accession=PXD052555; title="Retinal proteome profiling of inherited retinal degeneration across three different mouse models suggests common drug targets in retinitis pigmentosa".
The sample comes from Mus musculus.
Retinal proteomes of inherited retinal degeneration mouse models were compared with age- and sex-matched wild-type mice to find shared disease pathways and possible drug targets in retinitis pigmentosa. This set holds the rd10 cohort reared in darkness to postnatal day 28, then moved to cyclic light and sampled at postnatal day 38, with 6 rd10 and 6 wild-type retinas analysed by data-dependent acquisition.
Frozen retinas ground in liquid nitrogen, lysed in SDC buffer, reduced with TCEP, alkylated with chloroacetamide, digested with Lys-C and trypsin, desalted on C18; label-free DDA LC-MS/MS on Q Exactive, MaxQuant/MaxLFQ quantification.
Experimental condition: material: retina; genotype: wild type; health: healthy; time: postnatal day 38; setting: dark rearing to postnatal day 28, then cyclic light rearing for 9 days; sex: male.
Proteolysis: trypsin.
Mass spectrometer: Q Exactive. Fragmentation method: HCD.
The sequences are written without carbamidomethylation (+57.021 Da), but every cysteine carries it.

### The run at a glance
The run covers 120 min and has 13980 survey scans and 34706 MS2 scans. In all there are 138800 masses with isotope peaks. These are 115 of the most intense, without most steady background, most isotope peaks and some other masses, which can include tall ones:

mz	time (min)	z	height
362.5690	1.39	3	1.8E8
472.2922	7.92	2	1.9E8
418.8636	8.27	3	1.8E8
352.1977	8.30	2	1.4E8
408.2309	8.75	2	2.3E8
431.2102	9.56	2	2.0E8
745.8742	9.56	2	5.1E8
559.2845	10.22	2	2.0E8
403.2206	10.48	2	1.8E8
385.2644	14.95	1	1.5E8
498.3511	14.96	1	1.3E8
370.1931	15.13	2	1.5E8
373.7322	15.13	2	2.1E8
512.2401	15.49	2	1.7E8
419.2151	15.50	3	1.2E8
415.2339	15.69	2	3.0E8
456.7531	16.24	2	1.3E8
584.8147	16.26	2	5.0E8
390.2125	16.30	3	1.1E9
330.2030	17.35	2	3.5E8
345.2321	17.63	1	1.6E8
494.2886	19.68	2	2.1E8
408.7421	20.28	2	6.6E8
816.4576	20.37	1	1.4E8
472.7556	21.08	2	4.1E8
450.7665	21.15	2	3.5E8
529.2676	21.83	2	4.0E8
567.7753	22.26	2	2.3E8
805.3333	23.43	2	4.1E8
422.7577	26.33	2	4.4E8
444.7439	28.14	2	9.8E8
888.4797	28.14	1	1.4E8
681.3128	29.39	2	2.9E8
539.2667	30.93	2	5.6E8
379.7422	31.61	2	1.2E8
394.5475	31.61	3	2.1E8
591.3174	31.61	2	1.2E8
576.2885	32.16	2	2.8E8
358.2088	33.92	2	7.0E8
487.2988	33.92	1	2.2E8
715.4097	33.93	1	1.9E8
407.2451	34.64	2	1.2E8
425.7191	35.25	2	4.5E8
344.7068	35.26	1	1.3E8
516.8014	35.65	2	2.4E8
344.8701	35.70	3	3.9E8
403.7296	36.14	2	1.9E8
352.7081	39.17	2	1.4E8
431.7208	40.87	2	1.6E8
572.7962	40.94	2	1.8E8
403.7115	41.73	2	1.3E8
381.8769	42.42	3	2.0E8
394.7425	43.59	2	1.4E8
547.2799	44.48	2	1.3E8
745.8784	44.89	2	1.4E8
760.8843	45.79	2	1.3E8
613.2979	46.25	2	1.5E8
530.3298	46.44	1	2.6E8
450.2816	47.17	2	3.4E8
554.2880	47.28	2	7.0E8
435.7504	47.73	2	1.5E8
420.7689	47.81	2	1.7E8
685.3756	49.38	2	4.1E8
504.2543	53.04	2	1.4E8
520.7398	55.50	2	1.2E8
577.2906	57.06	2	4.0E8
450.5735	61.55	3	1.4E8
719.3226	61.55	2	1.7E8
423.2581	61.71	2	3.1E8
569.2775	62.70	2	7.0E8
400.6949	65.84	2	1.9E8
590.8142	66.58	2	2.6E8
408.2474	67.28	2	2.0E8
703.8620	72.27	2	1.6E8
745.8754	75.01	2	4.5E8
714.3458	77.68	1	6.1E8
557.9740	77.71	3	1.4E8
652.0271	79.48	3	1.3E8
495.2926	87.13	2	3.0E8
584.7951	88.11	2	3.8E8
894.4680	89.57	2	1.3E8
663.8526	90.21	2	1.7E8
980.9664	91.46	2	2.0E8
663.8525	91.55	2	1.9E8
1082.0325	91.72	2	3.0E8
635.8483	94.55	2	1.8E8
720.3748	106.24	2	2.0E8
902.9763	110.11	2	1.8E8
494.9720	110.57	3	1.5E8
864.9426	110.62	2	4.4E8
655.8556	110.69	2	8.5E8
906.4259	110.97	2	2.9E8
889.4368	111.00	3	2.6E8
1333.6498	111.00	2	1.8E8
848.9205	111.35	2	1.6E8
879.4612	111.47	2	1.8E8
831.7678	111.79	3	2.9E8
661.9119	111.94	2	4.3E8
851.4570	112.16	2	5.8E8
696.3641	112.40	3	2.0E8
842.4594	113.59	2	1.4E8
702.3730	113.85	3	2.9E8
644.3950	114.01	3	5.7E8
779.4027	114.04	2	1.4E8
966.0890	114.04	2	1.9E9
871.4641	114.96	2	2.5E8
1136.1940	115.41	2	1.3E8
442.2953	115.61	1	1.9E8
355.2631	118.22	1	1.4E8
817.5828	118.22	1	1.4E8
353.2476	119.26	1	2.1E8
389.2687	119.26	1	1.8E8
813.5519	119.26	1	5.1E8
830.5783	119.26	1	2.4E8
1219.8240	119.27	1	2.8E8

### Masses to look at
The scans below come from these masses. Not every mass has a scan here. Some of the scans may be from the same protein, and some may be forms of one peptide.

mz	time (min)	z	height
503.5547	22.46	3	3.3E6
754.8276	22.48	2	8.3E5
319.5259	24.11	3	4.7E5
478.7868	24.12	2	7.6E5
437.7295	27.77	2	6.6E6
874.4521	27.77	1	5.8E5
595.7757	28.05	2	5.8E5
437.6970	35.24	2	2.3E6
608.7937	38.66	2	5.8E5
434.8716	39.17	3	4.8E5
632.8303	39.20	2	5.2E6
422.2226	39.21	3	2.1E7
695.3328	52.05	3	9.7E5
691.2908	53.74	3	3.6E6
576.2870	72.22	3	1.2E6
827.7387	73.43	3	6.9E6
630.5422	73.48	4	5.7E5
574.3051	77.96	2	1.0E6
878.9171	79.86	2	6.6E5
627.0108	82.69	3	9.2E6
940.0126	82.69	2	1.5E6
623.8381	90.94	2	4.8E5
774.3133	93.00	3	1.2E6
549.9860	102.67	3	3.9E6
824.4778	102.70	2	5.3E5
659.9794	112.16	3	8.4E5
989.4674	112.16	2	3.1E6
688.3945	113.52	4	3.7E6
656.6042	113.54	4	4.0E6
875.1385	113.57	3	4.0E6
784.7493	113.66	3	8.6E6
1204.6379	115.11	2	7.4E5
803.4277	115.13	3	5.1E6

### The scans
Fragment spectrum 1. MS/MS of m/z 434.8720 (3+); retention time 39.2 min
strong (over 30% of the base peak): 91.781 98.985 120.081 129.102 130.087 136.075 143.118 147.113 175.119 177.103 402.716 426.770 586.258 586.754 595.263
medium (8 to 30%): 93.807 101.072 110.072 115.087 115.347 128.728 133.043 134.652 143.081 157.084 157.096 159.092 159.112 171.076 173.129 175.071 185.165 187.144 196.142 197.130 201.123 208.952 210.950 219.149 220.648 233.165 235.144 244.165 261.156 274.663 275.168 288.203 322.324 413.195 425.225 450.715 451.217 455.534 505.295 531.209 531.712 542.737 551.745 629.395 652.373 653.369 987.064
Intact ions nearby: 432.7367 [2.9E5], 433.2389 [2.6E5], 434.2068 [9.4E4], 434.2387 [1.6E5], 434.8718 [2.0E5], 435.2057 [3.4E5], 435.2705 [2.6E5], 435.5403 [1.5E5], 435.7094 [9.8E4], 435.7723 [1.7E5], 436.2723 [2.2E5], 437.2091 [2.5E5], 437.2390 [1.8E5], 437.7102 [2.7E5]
Match: ISSDLDGHPVPK and a calcium ion in place of two protons (+37.947 Da), position not fixed by the fragments (confidence 0.90)
Protein: Transketolase (Tkt, P40142)
Interpreted peaks: 147.113 [y1]; 244.165 [y2]; 220.648 [y4^2]; 450.715 [y8^2]; 551.745 [y10^2]; 595.263 [y11^2]; 201.123 [b2]; 129.102 [y1-18]; 130.087 [y1-17]; 542.737 [y10-18^2]; 586.258 [y11-18^2]; 586.754 [y11-17^2]; 173.129 [a2]; 110.072 [immonium H]

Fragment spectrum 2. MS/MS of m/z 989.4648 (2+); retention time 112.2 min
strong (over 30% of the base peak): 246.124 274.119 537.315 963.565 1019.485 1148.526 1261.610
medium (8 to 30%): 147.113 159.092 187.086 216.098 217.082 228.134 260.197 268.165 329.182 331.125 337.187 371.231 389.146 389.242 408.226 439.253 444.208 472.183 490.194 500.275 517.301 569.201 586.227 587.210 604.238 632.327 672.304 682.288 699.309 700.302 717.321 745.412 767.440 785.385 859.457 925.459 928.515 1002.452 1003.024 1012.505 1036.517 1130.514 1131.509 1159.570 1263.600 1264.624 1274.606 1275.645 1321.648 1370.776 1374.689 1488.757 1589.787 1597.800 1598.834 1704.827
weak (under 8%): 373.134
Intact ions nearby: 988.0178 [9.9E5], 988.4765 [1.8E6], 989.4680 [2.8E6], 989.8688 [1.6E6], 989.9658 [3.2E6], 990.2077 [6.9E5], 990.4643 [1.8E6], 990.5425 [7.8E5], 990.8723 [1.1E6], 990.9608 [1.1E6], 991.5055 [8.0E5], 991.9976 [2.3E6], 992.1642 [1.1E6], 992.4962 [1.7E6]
Match: SWDTNLIECNLDQELK (confidence 0.99)
Protein: Microtubule-associated protein 1B (Map1b, P14873)
Interpreted peaks: 147.113 [y1]; 260.197 [y2]; 389.242 [y3]; 517.301 [y4]; 632.327 [y5]; 745.412 [y6]; 859.457 [y7]; 1019.485 [y8]; 1148.526 [y9]; 1261.610 [y10]; 1374.689 [y11]; 1589.787 [y13]; 1704.827 [y14]; 274.119 [b2]; 389.146 [b3]; 490.194 [b4]; 604.238 [b5]; 717.321 [b6]; 371.231 [y3-18]; 500.275 [y4-17]; 1002.452 [y8-17]; 1130.514 [y9-18]; 1131.509 [y9-17]; 472.183 [b4-18]; 586.227 [b5-18]; 587.210 [b5-17]; 699.309 [b6-18]; 700.302 [b6-17]; 246.124 [a2]; 216.098 [internal TN]; 217.082 [internal DT]; 228.134 [internal NL]; 329.182 [internal TNL]; 331.125 [internal DTN]; 373.134 [internal DQE]; 444.208 [internal DTNL]; 159.092 [immonium W]
Apparently also in the isolation window: KPAAGLSAAPVPPAAAPLLDFSSDSVPPAPR, charge 3, m/z 989.87; its peaks: 537.315 [y5]; 767.440 [b9]; 963.565 [b11]; 1012.505 [y10]; 1159.570 [y11]; 1274.606 [y12]; 1370.776 [b16]

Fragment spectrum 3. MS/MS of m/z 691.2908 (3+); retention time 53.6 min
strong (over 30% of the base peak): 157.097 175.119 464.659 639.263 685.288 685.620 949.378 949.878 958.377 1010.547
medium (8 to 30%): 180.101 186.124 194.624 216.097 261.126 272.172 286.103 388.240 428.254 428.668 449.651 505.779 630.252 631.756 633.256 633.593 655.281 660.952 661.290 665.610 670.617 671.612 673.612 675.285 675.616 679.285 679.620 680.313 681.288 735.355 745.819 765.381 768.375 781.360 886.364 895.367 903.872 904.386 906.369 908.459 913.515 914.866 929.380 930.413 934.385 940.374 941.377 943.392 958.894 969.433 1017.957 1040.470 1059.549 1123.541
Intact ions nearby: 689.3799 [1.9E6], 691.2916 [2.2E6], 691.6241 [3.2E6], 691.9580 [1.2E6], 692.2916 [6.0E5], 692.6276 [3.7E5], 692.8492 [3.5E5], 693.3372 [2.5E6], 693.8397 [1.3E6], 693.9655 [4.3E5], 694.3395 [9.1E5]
Match: GVSGSCNIDVVCPEGDGRR with a calcium ion in place of two protons (+37.947 Da) (unlocalised) (confidence 0.40); else another sequence or form (confidence 0.60)
Protein: Protease 1 (P15636, Achromobacter lyticus), a common contaminant, if the peptide is right
Interpreted peaks: 175.119 [y1]; 388.240 [y3]; 194.624 [y3^2]; 886.364 [y15^2]; 914.866 [y16^2]; 958.377 [y17^2]; 639.263 [y17^3]; 157.097 [b2]; 949.378 [b18^2]; 768.375 [y7-18]; 929.380 [y8-17]; 906.369 [y16-17^2]; 949.878 [y17-17^2]; 940.374 [b18-18^2]; 685.288 [prec-18^3]; 685.620 [prec-17^3]

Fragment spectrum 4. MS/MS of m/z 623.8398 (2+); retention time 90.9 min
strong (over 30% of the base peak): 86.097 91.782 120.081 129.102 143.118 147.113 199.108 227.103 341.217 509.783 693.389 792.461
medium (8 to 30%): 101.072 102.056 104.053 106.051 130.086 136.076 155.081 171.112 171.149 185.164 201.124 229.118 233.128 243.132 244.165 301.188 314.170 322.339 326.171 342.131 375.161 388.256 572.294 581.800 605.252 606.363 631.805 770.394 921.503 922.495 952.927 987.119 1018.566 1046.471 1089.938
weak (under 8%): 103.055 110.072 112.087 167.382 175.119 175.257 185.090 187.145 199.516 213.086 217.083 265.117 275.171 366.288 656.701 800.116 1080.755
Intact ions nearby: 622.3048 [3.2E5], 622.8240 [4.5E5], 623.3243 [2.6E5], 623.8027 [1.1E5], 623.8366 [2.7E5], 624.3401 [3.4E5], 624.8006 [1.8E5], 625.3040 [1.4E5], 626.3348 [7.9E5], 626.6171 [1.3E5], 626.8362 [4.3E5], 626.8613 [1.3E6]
Match: IDPEVSAFLQK (confidence 0.99)
Protein: Phosphomannomutase 1 (Pmm1, O35621)
Interpreted peaks: 147.113 [y1]; 275.171 [y2]; 388.256 [y3]; 606.363 [y5]; 693.389 [y6]; 792.461 [y7]; 921.503 [y8]; 1018.566 [y9]; 509.783 [y9^2]; 229.118 [b2]; 326.171 [b3]; 129.102 [y1-18]; 130.086 [y1-17]; 201.124 [a2]; 342.131 [internal DPE]; 86.097 [immonium L/I]; 101.072 [immonium Q]; 102.056 [immonium E]; 120.081 [immonium F]

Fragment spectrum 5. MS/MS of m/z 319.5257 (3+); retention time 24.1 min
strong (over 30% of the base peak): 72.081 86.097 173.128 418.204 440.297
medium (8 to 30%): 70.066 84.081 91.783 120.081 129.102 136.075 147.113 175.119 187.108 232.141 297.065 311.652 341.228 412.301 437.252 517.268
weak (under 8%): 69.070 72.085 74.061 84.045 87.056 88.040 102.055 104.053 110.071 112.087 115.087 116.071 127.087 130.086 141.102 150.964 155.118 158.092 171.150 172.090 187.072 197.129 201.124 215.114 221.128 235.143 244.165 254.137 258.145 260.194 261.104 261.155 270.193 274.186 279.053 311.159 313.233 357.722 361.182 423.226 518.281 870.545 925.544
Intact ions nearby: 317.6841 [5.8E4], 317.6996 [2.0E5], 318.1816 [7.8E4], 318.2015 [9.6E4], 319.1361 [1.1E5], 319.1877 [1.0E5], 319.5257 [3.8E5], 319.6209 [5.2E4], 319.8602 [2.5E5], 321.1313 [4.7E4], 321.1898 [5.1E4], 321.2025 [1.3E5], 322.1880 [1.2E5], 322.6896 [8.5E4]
Match: RIAVVGEGR (confidence 0.99)
Protein: WD repeat-containing protein 1 (Wdr1, O88342)
Interpreted peaks: 175.119 [y1]; 232.141 [y2]; 361.182 [y3]; 418.204 [y4]; 517.268 [y5]; 270.193 [b2]; 341.228 [b3]; 440.297 [b4]; 158.092 [y1-17]; 215.114 [y2-17]; 172.090 [y3-18^2]; 127.087 [b2-17^2]; 313.233 [a3]; 412.301 [a4]; 187.072 [internal GE]; 72.081 [immonium V]; 84.045 [immonium E-18]; 86.097 [immonium L/I]; 102.055 [immonium E]; 112.087 [immonium R-17]

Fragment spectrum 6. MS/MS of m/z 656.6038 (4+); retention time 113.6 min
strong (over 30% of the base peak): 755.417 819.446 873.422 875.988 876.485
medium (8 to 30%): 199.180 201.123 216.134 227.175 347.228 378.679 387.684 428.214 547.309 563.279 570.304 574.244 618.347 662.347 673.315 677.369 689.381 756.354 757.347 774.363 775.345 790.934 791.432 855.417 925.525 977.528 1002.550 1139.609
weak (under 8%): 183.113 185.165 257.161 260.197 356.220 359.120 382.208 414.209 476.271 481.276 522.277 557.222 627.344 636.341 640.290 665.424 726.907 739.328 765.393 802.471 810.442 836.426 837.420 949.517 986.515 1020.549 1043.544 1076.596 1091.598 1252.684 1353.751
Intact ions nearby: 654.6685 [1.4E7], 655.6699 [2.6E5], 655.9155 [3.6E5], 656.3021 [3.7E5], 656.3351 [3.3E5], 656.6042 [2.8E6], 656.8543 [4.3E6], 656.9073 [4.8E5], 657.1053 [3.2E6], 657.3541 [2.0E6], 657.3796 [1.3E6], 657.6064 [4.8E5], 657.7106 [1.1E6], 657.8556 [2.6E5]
Match: SKDDQVTVIGAGVTLHEALAAAESLK (confidence 0.99)
Protein: Transketolase (Tkt, P40142)
Interpreted peaks: 260.197 [y2]; 347.228 [y3]; 476.271 [y4]; 547.309 [y5]; 618.347 [y6]; 689.381 [y7]; 802.471 [y8]; 1002.550 [y10]; 1139.609 [y11]; 570.304 [y11^2]; 1252.684 [y12]; 1353.751 [y13]; 677.369 [y13^2]; 726.907 [y14^2]; 755.417 [y15^2]; 790.934 [y16^2]; 819.446 [y17^2]; 875.988 [y18^2]; 925.525 [y19^2]; 216.134 [b2]; 574.244 [b5]; 673.315 [b6]; 774.363 [b7]; 387.684 [b7^2]; 873.422 [b8]; 986.515 [b9]; 1043.544 [b10]; 522.277 [b10^2]; 810.442 [y17-18^2]; 557.222 [b5-17]; 756.354 [b7-18]; 757.347 [b7-17]; 378.679 [b7-18^2]; 855.417 [b8-18]; 428.214 [b8-18^2]; 183.113 [internal VT-18]; 201.123 [internal VT]; 359.120 [internal DDQ]; 791.432 [y16^2 13C]; 876.485 [y18^2 13C]

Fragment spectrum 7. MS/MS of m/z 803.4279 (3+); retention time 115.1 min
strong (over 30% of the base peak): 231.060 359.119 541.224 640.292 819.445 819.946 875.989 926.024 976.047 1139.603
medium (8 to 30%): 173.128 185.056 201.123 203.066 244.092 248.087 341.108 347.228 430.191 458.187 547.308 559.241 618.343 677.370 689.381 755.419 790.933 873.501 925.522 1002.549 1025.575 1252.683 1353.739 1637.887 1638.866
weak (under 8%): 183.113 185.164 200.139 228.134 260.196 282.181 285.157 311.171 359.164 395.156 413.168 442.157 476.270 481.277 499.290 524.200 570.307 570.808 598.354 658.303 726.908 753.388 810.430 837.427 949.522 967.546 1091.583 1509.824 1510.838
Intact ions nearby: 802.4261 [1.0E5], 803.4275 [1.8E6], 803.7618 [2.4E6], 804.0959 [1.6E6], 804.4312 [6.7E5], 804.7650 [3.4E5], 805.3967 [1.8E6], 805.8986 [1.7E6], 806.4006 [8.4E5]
Relative to scan 6, the neutral mass is about 215.12 Da lighter. Recurring here: that scan's y13, y13^2, y14^2, y15^2, y16^2, y17^2, y18^2 and y19^2. Shifted by that mass: scan 6's b5 to 359.119 (b3 here), b6 to 458.187 (b4 here), b7 to 559.241 (b5 here), b8 to 658.303 (b6 here).
Match: DDQVTVIGAGVTLHEALAAAESLK (confidence 0.99)
Protein: Transketolase (Tkt, P40142)
Interpreted peaks: 260.196 [y2]; 347.228 [y3]; 476.270 [y4]; 547.308 [y5]; 618.343 [y6]; 689.381 [y7]; 873.501 [y9]; 1002.549 [y10]; 1139.603 [y11]; 570.307 [y11^2]; 1252.683 [y12]; 1353.739 [y13]; 677.370 [y13^2]; 726.908 [y14^2]; 1509.824 [y15]; 755.419 [y15^2]; 790.933 [y16^2]; 1637.887 [y17]; 819.445 [y17^2]; 875.989 [y18^2]; 925.522 [y19^2]; 976.047 [y20^2]; 1025.575 [y21^2]; 231.060 [b2]; 359.119 [b3]; 458.187 [b4]; 559.241 [b5]; 658.303 [b6]; 341.108 [b3-18]; 541.224 [b5-18]; 640.292 [b6-18]; 203.066 [a2]; 430.191 [a4]; 173.128 [internal VT-28]; 183.113 [internal VT-18]; 200.139 [internal QV-28]; 201.123 [internal VT]; 228.134 [internal QV]; 244.092 [internal DQ]; 285.157 [internal GAGV]; 570.808 [y11^2 13C]; 819.946 [y17^2 13C]; 926.024 [y19^2 13C]; 1510.838 [y15 13C]

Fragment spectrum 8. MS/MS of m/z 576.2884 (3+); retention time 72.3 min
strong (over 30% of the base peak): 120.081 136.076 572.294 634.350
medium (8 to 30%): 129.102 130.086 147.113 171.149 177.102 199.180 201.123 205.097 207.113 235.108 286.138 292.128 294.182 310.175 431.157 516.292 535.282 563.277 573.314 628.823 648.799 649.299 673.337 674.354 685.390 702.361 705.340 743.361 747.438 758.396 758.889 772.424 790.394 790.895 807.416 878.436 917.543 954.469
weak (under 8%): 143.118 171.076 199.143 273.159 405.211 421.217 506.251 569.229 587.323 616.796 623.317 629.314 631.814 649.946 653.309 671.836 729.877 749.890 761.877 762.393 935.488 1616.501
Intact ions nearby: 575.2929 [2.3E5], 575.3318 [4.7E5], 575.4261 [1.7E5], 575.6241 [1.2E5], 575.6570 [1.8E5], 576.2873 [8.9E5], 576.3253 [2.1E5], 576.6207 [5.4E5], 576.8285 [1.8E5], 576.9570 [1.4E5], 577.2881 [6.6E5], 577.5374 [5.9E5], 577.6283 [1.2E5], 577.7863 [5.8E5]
Match: FGIIM[+15.9949]RDPQTEEFK (confidence 0.99)
Protein: 17S U2 SnRNP complex component HTATSF1 (Htatsf1, Q8BGC0)
Interpreted peaks: 147.113 [y1]; 294.182 [y2]; 653.309 [y5]; 648.799 [y10^2]; 705.340 [y11^2]; 761.877 [y12^2]; 790.394 [y13^2]; 205.097 [b2]; 129.102 [y1-18]; 130.086 [y1-17]; 405.211 [y3-18]; 616.796 [y10-64^2]; 673.337 [y11-64^2]; 758.396 [y13-64^2]; 177.102 [a2]; 120.081 [immonium F]; 649.299 [y10^2 13C]; 790.895 [y13^2 13C]

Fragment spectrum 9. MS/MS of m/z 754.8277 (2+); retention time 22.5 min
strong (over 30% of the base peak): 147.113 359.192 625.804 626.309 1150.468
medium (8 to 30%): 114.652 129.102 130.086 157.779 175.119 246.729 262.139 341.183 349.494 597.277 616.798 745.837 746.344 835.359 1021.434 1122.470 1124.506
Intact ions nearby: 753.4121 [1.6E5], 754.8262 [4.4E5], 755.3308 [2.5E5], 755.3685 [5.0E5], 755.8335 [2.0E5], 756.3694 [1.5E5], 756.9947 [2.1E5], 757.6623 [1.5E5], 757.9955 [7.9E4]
Match: AEDAREEGYEPDK (confidence 0.90)
Protein: Microtubule-associated protein 1B (Map1b, P14873)
Interpreted peaks: 147.113 [y1]; 262.139 [y2]; 359.192 [y3]; 597.277 [y10^2]; 1021.434 [b9]; 1150.468 [b10]; 129.102 [y1-18]; 130.086 [y1-17]; 341.183 [y3-18]; 1122.470 [a10]

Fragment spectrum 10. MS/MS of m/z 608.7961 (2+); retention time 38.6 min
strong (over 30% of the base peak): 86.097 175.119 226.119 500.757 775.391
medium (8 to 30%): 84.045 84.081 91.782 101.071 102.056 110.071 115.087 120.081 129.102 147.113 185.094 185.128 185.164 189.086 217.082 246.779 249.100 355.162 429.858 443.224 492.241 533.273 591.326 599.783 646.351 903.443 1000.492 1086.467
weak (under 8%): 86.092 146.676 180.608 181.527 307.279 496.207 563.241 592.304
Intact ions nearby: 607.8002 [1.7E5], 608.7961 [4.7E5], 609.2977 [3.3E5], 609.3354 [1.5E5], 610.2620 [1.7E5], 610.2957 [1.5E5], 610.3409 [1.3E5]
Match: DTPQELEQTR (confidence 0.99)
Protein: Cullin-2 (Cul2, Q9D4H8)
Interpreted peaks: 175.119 [y1]; 533.273 [y4]; 646.351 [y5]; 775.391 [y6]; 903.443 [y7]; 1000.492 [y8]; 500.757 [y8^2]; 217.082 [b2]; 443.224 [y7-18^2]; 492.241 [y8-17^2]; 189.086 [a2]; 599.783 [prec-18^2]; 226.119 [internal PQ]; 355.162 [internal PQE]; 84.045 [immonium E-18]; 86.097 [immonium L/I]; 101.071 [immonium Q]; 102.056 [immonium E]

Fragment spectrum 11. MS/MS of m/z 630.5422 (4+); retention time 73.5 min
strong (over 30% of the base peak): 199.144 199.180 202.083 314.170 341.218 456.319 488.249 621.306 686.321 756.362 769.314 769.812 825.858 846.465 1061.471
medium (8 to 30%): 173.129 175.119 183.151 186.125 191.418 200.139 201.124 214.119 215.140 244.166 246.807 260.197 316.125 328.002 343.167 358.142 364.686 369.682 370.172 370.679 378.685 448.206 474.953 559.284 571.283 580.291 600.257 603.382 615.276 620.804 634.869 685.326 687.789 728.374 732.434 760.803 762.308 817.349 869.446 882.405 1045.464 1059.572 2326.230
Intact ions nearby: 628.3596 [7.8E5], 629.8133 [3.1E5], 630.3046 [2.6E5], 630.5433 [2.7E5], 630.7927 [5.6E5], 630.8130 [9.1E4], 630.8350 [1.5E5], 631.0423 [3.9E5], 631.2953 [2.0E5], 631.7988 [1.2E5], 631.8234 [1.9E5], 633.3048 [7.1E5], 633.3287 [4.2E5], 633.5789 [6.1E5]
Match: TSRPENAIIYSNNEDFQVGQAK with a calcium ion in place of two protons (+37.947 Da); the site is not settled (confidence 0.40); else another sequence or form (confidence 0.60)
Protein: Transketolase (Tkt, P40142), if the peptide is right
Interpreted peaks: 687.789 [y12^2]; 769.314 [y13^2]; 825.858 [y14^2]; 882.405 [y15^2]; 571.283 [b5]; 685.326 [b6]; 343.167 [b6^2]; 756.362 [b7]; 378.685 [b7^2]; 869.446 [b8]; 200.139 [y2-18]; 201.124 [y2-17]; 760.803 [y13-17^2]; 817.349 [y14-17^2]; 369.682 [b7-18^2]; 370.172 [b7-17^2]; 316.125 [internal SNN]; 769.812 [y13^2 13C]

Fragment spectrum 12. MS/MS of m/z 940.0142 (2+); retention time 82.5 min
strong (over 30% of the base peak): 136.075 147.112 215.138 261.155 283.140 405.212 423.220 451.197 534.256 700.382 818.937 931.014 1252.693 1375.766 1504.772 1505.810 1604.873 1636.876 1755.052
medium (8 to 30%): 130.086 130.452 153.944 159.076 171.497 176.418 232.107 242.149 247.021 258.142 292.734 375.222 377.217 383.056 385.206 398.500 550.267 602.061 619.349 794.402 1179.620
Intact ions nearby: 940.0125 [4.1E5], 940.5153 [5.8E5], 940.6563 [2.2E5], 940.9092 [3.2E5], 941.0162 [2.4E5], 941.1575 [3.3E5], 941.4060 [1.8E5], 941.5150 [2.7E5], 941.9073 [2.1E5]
Match: EIAALEGERPLPVEVEK (confidence 0.90)
Protein: Hepatoma-derived growth factor (Hdgf, P51859)
Interpreted peaks: 147.112 [y1]; 375.222 [y3]; 700.382 [y6]; 1252.693 [y11]; 1636.876 [y15]; 818.937 [y15^2]; 385.206 [b4]; 1179.620 [b11]; 1375.766 [b13]; 1504.772 [b14]; 130.086 [y1-17]; 258.142 [y2-18]; 215.138 [a2]; 931.014 [prec-18^2]

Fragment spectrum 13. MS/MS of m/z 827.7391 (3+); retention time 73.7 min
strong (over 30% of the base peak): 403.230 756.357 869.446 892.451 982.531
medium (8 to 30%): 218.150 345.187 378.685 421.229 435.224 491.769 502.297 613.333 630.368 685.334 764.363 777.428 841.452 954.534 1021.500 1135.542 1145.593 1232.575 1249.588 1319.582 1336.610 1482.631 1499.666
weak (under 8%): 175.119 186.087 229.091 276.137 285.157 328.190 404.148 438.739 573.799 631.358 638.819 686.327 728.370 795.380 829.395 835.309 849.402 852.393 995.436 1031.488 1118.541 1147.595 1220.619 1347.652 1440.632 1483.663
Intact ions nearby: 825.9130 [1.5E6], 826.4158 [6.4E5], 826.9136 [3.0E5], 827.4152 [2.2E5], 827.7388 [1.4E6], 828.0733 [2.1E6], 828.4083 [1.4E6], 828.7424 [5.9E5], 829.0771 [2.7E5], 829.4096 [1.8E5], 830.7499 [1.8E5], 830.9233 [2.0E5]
Match: TSRPENAIIYSNNEDFQVGQAK (confidence 0.99)
Protein: Transketolase (Tkt, P40142)
Interpreted peaks: 218.150 [y2]; 403.230 [y4]; 502.297 [y5]; 777.428 [y7]; 892.451 [y8]; 1021.500 [y9]; 1135.542 [y10]; 1249.588 [y11]; 1336.610 [y12]; 1499.666 [y13]; 345.187 [b3]; 685.334 [b6]; 756.357 [b7]; 378.685 [b7^2]; 869.446 [b8]; 435.224 [b8^2]; 982.531 [b9]; 491.769 [b9^2]; 1145.593 [b10]; 795.380 [b14^2]; 613.333 [y6-17]; 1319.582 [y12-17]; 1031.488 [b18-17^2]; 728.370 [a7]; 841.452 [a8]; 954.534 [a9]; 186.087 [internal NA]; 229.091 [internal NN]; 276.137 [internal FQ]; 285.157 [internal QVG]

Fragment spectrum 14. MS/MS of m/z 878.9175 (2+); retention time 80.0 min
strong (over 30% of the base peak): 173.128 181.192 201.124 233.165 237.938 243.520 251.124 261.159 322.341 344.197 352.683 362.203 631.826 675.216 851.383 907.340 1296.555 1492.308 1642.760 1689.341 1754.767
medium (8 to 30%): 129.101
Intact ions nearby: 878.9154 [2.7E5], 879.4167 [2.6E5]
Match: IFTVAQMDDNSIQM[+15.9949]K (confidence 0.65); else IFTVAQM[+15.9949]DDNSIQMK (confidence 0.25)
Too few site-determining ions to place the modification firmly.
Protein: Solute carrier family 12 member 5 (Slc12a5, Q91V14) (or a close relative)
Interpreted peaks under the best match: 851.383 [y7]; 1296.555 [y11]; 261.159 [b2]; 362.203 [b3]; 129.101 [y1-18]; 344.197 [b3-18]; 233.165 [a2]

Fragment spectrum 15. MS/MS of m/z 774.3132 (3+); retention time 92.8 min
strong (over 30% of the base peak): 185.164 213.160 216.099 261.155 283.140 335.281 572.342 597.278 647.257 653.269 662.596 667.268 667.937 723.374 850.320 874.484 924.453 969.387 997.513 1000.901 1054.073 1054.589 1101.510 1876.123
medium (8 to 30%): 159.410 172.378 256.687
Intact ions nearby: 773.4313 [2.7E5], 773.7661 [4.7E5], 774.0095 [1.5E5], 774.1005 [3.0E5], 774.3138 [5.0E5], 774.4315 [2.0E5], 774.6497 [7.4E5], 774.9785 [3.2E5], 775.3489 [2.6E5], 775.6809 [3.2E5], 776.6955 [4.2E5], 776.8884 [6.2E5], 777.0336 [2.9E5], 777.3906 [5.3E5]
Match: not identified

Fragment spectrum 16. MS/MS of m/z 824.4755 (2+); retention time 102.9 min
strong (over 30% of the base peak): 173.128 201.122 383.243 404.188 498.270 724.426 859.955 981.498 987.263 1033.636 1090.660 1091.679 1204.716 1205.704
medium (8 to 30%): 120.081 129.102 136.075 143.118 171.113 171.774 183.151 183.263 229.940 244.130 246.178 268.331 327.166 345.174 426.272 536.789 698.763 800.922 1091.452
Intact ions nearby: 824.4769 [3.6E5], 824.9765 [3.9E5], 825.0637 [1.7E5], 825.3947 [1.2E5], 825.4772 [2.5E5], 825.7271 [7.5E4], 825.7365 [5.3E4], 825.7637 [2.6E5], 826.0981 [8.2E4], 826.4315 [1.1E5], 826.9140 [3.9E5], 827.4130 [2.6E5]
Match: TVSGVNGPLVILDHVK (confidence 0.99)
Protein: V-type proton ATPase subunit B, brain isoform (Atp6v1b2, P62814)
Interpreted peaks: 246.178 [y2]; 383.243 [y3]; 498.270 [y4]; 724.426 [y6]; 1033.636 [y9]; 1090.660 [y10]; 1204.716 [y11]; 201.122 [b2]; 345.174 [b4]; 129.102 [y1-18]; 327.166 [b4-18]; 173.128 [a2]; 244.130 [internal VSG]

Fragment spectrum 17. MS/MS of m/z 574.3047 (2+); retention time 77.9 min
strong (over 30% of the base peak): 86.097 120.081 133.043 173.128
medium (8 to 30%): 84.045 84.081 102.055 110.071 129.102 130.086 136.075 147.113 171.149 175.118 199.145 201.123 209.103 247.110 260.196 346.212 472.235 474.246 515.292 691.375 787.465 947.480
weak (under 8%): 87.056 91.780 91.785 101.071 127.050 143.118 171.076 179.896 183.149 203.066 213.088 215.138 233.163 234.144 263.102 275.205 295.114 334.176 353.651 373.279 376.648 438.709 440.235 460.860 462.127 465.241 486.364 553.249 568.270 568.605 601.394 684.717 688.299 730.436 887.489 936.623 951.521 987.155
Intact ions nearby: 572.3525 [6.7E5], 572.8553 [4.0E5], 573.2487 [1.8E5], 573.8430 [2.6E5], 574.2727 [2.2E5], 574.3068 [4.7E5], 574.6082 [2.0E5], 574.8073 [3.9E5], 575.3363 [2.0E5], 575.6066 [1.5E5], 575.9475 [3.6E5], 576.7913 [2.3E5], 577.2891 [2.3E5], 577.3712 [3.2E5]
Match: SLCGEDLIIK (confidence 0.99)
Protein: TAR DNA-binding protein 43 (Tardbp, Q921F2)
Interpreted peaks: 147.113 [y1]; 260.196 [y2]; 373.279 [y3]; 486.364 [y4]; 601.394 [y5]; 730.436 [y6]; 787.465 [y7]; 947.480 [y8]; 474.246 [y8^2]; 201.123 [b2]; 129.102 [y1-18]; 130.086 [y1-17]; 465.241 [y8-18^2]; 173.128 [a2]; 462.127 [internal CGED]; 84.045 [immonium E-18]; 84.081 [immonium K-17]; 86.097 [immonium L/I]; 102.055 [immonium E]; 133.043 [immonium C(cam)]

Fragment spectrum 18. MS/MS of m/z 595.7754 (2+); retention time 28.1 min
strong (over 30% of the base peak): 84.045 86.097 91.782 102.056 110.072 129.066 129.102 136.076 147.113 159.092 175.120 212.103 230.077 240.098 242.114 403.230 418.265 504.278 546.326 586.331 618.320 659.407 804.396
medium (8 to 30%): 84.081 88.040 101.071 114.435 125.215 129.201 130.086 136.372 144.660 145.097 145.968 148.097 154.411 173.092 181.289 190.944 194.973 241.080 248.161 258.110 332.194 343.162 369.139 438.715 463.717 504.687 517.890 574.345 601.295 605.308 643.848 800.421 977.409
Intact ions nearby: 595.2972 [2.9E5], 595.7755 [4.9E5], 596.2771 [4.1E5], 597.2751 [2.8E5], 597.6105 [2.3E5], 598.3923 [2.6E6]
Match: EQEWNTANAK (confidence 0.99)
Protein: RAB7A-interacting MON1-CCZ1 complex subunit 1 (Rimoc1, Q8BR90)
Interpreted peaks: 147.113 [y1]; 332.194 [y3]; 403.230 [y4]; 504.278 [y5]; 618.320 [y6]; 804.396 [y7]; 258.110 [b2]; 129.102 [y1-18]; 130.086 [y1-17]; 601.295 [y6-17]; 240.098 [b2-18]; 241.080 [b2-17]; 369.139 [b3-18]; 102.056 [a1]; 84.045 [immonium E-18]; 84.081 [immonium K-17]; 101.071 [immonium Q]; 159.092 [immonium W]

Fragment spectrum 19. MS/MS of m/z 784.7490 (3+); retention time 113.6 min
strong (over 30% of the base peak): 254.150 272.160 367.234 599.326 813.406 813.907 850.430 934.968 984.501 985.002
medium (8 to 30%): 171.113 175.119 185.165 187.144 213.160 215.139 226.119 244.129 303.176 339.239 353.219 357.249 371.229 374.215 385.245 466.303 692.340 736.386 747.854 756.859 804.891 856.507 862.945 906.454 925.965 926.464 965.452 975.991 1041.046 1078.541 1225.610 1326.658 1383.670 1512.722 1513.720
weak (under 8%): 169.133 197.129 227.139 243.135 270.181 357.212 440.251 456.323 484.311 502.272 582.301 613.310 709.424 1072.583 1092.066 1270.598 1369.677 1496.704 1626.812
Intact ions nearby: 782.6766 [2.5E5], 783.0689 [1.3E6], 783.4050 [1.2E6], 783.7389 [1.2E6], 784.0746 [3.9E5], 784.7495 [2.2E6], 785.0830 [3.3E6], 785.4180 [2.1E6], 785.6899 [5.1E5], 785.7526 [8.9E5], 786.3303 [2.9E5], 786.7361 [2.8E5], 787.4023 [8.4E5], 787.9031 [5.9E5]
Match: GLTIVGSVLEGTFLDNHPQAQR (confidence 0.99)
Protein: Solute carrier family 12 member 5 (Slc12a5, Q91V14)
Interpreted peaks: 175.119 [y1]; 303.176 [y2]; 374.215 [y3]; 502.272 [y4]; 599.326 [y5]; 736.386 [y6]; 850.430 [y7]; 965.452 [y8]; 1078.541 [y9]; 1225.610 [y10]; 613.310 [y10^2]; 1326.658 [y11]; 1383.670 [y12]; 692.340 [y12^2]; 1512.722 [y13]; 756.859 [y13^2]; 813.406 [y14^2]; 862.945 [y15^2]; 906.454 [y16^2]; 934.968 [y17^2]; 984.501 [y18^2]; 1041.046 [y19^2]; 171.113 [b2]; 272.160 [b3]; 385.245 [b4]; 484.311 [b5]; 582.301 [y5-17]; 747.854 [y13-18^2]; 804.891 [y14-17^2]; 925.965 [y17-18^2]; 926.464 [y17-17^2]; 975.991 [y18-17^2]; 254.150 [b3-18]; 367.234 [b4-18]; 466.303 [b5-18]; 709.424 [b8-18]; 357.249 [a4]; 185.165 [internal IV-28]; 187.144 [internal LT-28]; 197.129 [internal LT-18]; 213.160 [internal IV]; 215.139 [internal LT]; 226.119 [internal PQ]; 243.135 [internal LE]; 244.129 [internal VGS]; 270.181 [internal IVG]; 357.212 [internal IVGS]; 371.229 [internal TIVG]; 813.907 [y14^2 13C]; 985.002 [y18^2 13C]; 1513.720 [y13 13C]

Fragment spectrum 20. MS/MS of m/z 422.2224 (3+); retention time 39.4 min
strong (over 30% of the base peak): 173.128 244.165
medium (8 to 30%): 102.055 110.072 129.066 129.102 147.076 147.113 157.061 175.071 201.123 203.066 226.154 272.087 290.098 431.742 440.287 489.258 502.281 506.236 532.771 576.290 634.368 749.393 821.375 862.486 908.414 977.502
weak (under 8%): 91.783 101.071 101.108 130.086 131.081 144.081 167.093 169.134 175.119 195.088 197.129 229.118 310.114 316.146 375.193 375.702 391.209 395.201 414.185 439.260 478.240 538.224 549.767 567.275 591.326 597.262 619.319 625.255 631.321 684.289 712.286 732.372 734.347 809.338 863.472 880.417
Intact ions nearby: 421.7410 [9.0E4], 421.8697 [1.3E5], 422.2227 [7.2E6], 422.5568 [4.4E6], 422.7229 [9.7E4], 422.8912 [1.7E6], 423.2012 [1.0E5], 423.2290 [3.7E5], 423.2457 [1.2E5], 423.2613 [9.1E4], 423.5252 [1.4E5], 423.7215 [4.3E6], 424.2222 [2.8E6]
Relative to scan 1, this peptide measures about 37.95 Da lighter. The peaks in common include scan 1's b2, y1 and y2. Moved by the same mass, divided by the ion's charge: that scan's y8^2 to 431.742, y10^2 to 532.771, y11^2 to 576.290.
Match: ISSDLDGHPVPK (confidence 0.99)
Protein: Transketolase (Tkt, P40142)
Interpreted peaks: 147.113 [y1]; 244.165 [y2]; 440.287 [y4]; 634.368 [y6]; 749.393 [y7]; 862.486 [y8]; 431.742 [y8^2]; 977.502 [y9]; 489.258 [y9^2]; 532.771 [y10^2]; 576.290 [y11^2]; 201.123 [b2]; 129.102 [y1-18]; 130.086 [y1-17]; 226.154 [y2-18]; 732.372 [y7-17]; 173.128 [a2]; 147.076 [internal SS-28]; 157.061 [internal SS-18]; 167.093 [internal GH-28]; 169.134 [internal PV-28]; 175.071 [internal SS]; 195.088 [internal GH]; 197.129 [internal PV]; 203.066 [internal SD]; 229.118 [internal DL]; 272.087 [internal SSD-18]; 290.098 [internal SSD]; 310.114 [internal DGH]; 391.209 [internal GHPV]; 101.108 [immonium K]; 110.072 [immonium H]

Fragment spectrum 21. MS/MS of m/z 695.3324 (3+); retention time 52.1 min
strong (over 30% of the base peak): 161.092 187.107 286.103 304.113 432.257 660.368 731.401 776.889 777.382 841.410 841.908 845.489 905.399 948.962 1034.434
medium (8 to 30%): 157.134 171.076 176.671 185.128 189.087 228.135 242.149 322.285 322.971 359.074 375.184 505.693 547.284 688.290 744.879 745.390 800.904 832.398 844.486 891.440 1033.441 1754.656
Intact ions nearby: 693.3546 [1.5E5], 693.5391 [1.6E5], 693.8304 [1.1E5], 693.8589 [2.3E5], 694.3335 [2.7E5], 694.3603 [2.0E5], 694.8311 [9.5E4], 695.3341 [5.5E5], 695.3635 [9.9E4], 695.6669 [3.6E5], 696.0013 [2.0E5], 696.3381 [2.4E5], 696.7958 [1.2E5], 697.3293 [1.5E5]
Match: TSDVETM[+15.9949]SSQSALALDERK (confidence 0.99)
Protein: Microtubule-associated protein 1B (Map1b, P14873)
Interpreted peaks: 432.257 [y3]; 547.284 [y4]; 660.368 [y5]; 731.401 [y6]; 844.486 [y7]; 776.889 [y14^2]; 841.410 [y15^2]; 189.087 [b2]; 304.113 [b3]; 832.398 [y15-18^2]; 171.076 [b2-18]; 286.103 [b3-18]; 161.092 [a2]; 157.134 [internal AL-28]; 185.128 [internal AL]; 841.908 [y15^2 13C]

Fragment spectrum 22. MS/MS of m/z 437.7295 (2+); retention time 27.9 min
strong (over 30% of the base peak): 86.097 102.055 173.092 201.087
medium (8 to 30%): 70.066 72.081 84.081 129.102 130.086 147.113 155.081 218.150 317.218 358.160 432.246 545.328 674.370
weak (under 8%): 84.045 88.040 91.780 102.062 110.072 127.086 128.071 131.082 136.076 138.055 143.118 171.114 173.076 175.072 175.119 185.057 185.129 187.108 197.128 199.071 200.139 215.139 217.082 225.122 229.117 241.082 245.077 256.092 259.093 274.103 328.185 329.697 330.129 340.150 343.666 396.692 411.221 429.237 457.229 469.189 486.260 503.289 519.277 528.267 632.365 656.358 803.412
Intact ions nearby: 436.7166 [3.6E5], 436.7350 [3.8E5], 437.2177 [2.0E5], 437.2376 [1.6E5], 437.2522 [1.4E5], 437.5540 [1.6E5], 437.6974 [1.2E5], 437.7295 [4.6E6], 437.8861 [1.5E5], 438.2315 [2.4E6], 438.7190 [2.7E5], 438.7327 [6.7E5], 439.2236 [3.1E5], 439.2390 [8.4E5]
Match: AEEIDVAK (confidence 0.99)
Protein: Microtubule-associated protein 1B (Map1b, P14873)
Interpreted peaks: 147.113 [y1]; 218.150 [y2]; 317.218 [y3]; 432.246 [y4]; 545.328 [y5]; 674.370 [y6]; 803.412 [y7]; 201.087 [b2]; 330.129 [b3]; 129.102 [y1-18]; 130.086 [y1-17]; 200.139 [y2-18]; 656.358 [y6-18]; 173.092 [a2]; 143.118 [internal VA-28]; 171.114 [internal VA]; 229.117 [internal ID]; 241.082 [internal EE-18]; 259.093 [internal EE]; 328.185 [internal IDV]; 340.150 [internal EID-18]; 358.160 [internal EID]; 457.229 [internal EIDV]; 72.081 [immonium V]; 84.045 [immonium E-18]; 84.081 [immonium K-17]; 86.097 [immonium L/I]; 88.040 [immonium D]; 102.055 [immonium E]

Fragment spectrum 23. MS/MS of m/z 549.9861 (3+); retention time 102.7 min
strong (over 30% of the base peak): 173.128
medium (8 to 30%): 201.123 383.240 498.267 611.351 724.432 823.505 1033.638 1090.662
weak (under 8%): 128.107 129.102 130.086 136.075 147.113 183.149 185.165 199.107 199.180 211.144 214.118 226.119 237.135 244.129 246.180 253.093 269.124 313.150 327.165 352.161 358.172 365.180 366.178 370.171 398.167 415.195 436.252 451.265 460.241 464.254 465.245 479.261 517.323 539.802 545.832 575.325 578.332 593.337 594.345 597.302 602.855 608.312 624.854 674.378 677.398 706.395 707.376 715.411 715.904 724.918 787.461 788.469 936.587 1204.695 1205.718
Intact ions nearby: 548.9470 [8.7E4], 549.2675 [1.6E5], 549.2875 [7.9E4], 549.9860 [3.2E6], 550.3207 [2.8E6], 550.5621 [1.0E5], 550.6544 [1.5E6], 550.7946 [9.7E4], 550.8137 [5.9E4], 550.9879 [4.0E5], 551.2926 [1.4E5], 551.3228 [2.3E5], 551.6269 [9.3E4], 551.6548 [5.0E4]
The same neutral mass as scan 16, at another charge and at about the same time. The peaks in common include that scan's b2, y2, y3, y4, y6, y9, y10 and y11.
Match: TVSGVNGPLVILDHVK (confidence 0.99)
Protein: V-type proton ATPase subunit B, brain isoform (Atp6v1b2, P62814)
Interpreted peaks: 147.113 [y1]; 246.180 [y2]; 383.240 [y3]; 498.267 [y4]; 611.351 [y5]; 724.432 [y6]; 823.505 [y7]; 936.587 [y8]; 1033.638 [y9]; 517.323 [y9^2]; 1090.662 [y10]; 545.832 [y10^2]; 1204.695 [y11]; 602.855 [y11^2]; 201.123 [b2]; 129.102 [y1-18]; 130.086 [y1-17]; 593.337 [y5-18]; 594.345 [y11-17^2]; 715.411 [y14-18^2]; 715.904 [y14-17^2]; 327.165 [b4-18]; 597.302 [b7-18]; 173.128 [a2]; 183.149 [internal PL-28]; 211.144 [internal PL]; 214.118 [internal VN]; 226.119 [internal VSG-18]; 237.135 [internal HV]; 244.129 [internal VSG]; 253.093 [internal DH]; 269.124 [internal NGP]; 352.161 [internal DHV]; 358.172 [internal SGVN]; 366.178 [internal LDH]; 465.245 [internal LDHV]; 479.261 [internal ILDH]

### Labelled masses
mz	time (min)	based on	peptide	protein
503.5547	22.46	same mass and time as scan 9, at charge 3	AEDAREEGYEPDK	Map1b
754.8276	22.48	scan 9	AEDAREEGYEPDK	Map1b
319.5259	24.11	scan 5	RIAVVGEGR	Wdr1
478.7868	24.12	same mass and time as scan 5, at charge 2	RIAVVGEGR	Wdr1
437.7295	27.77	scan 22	AEEIDVAK	Map1b
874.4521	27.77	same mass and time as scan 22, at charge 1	AEEIDVAK	Map1b
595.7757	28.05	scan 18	EQEWNTANAK	Rimoc1
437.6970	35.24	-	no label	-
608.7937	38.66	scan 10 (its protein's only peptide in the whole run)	DTPQELEQTR	Cul2 (rests on one peptide)
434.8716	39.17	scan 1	ISSDLDGHPVPK plus a calcium ion in place of two protons (+37.947 Da), site not determined	Tkt
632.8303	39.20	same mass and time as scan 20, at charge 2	ISSDLDGHPVPK	Tkt
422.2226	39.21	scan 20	ISSDLDGHPVPK	Tkt
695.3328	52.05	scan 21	TSDVETM[+15.9949]SSQSALALDERK	Map1b
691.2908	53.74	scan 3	GVSGSCNIDVVCPEGDGRR plus a calcium ion in place of two protons (+37.947 Da), site not determined (only a guess)	Protease 1 (P15636) of Achromobacter lyticus, a contaminant, if the peptide is right
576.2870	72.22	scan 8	FGIIM[+15.9949]RDPQTEEFK	Htatsf1
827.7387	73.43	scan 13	TSRPENAIIYSNNEDFQVGQAK	Tkt
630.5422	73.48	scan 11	TSRPENAIIYSNNEDFQVGQAK with a calcium ion in place of two protons (+37.947 Da); the site is not settled (only a guess)	Tkt, if the peptide is right
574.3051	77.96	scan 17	SLCGEDLIIK	Tardbp
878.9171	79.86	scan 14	IFTVAQMDDNSIQM[+15.9949]K (site uncertain)	Slc12a5 (or a close relative)
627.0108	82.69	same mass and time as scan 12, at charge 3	EIAALEGERPLPVEVEK	Hdgf
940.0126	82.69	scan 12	EIAALEGERPLPVEVEK	Hdgf
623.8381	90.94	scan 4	IDPEVSAFLQK	Pmm1
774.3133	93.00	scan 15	no label	-
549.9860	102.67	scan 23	TVSGVNGPLVILDHVK	Atp6v1b2
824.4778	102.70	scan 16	TVSGVNGPLVILDHVK	Atp6v1b2
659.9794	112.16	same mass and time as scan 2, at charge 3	SWDTNLIECNLDQELK	Map1b
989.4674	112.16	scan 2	SWDTNLIECNLDQELK	Map1b
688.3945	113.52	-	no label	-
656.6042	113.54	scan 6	SKDDQVTVIGAGVTLHEALAAAESLK	Tkt
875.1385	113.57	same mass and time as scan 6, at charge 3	SKDDQVTVIGAGVTLHEALAAAESLK	Tkt
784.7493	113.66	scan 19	GLTIVGSVLEGTFLDNHPQAQR	Slc12a5
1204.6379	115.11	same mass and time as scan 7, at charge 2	DDQVTVIGAGVTLHEALAAAESLK	Tkt
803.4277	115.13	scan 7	DDQVTVIGAGVTLHEALAAAESLK	Tkt

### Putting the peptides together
- Scans 1, 6, 7, 13 and 20: 4 peptides of Transketolase (Tkt, P40142). These scans cover residues 103-114, 472-493 and 498-523 of its 623 residues. Scan 11 may belong here too.
- Scans 2, 9, 21 and 22: 4 peptides of Microtubule-associated protein 1B (Map1b, P14873). These scans cover residues 65-80, 842-849, 1023-1035 and 1473-1491 of its 2464 residues.
- Scans 14 and 19: 2 peptides of Solute carrier family 12 member 5 (Slc12a5, Q91V14). These scans cover residues 726-747 and 881-895 of its 1138 residues. 1 of the peptides could also come from a close relative.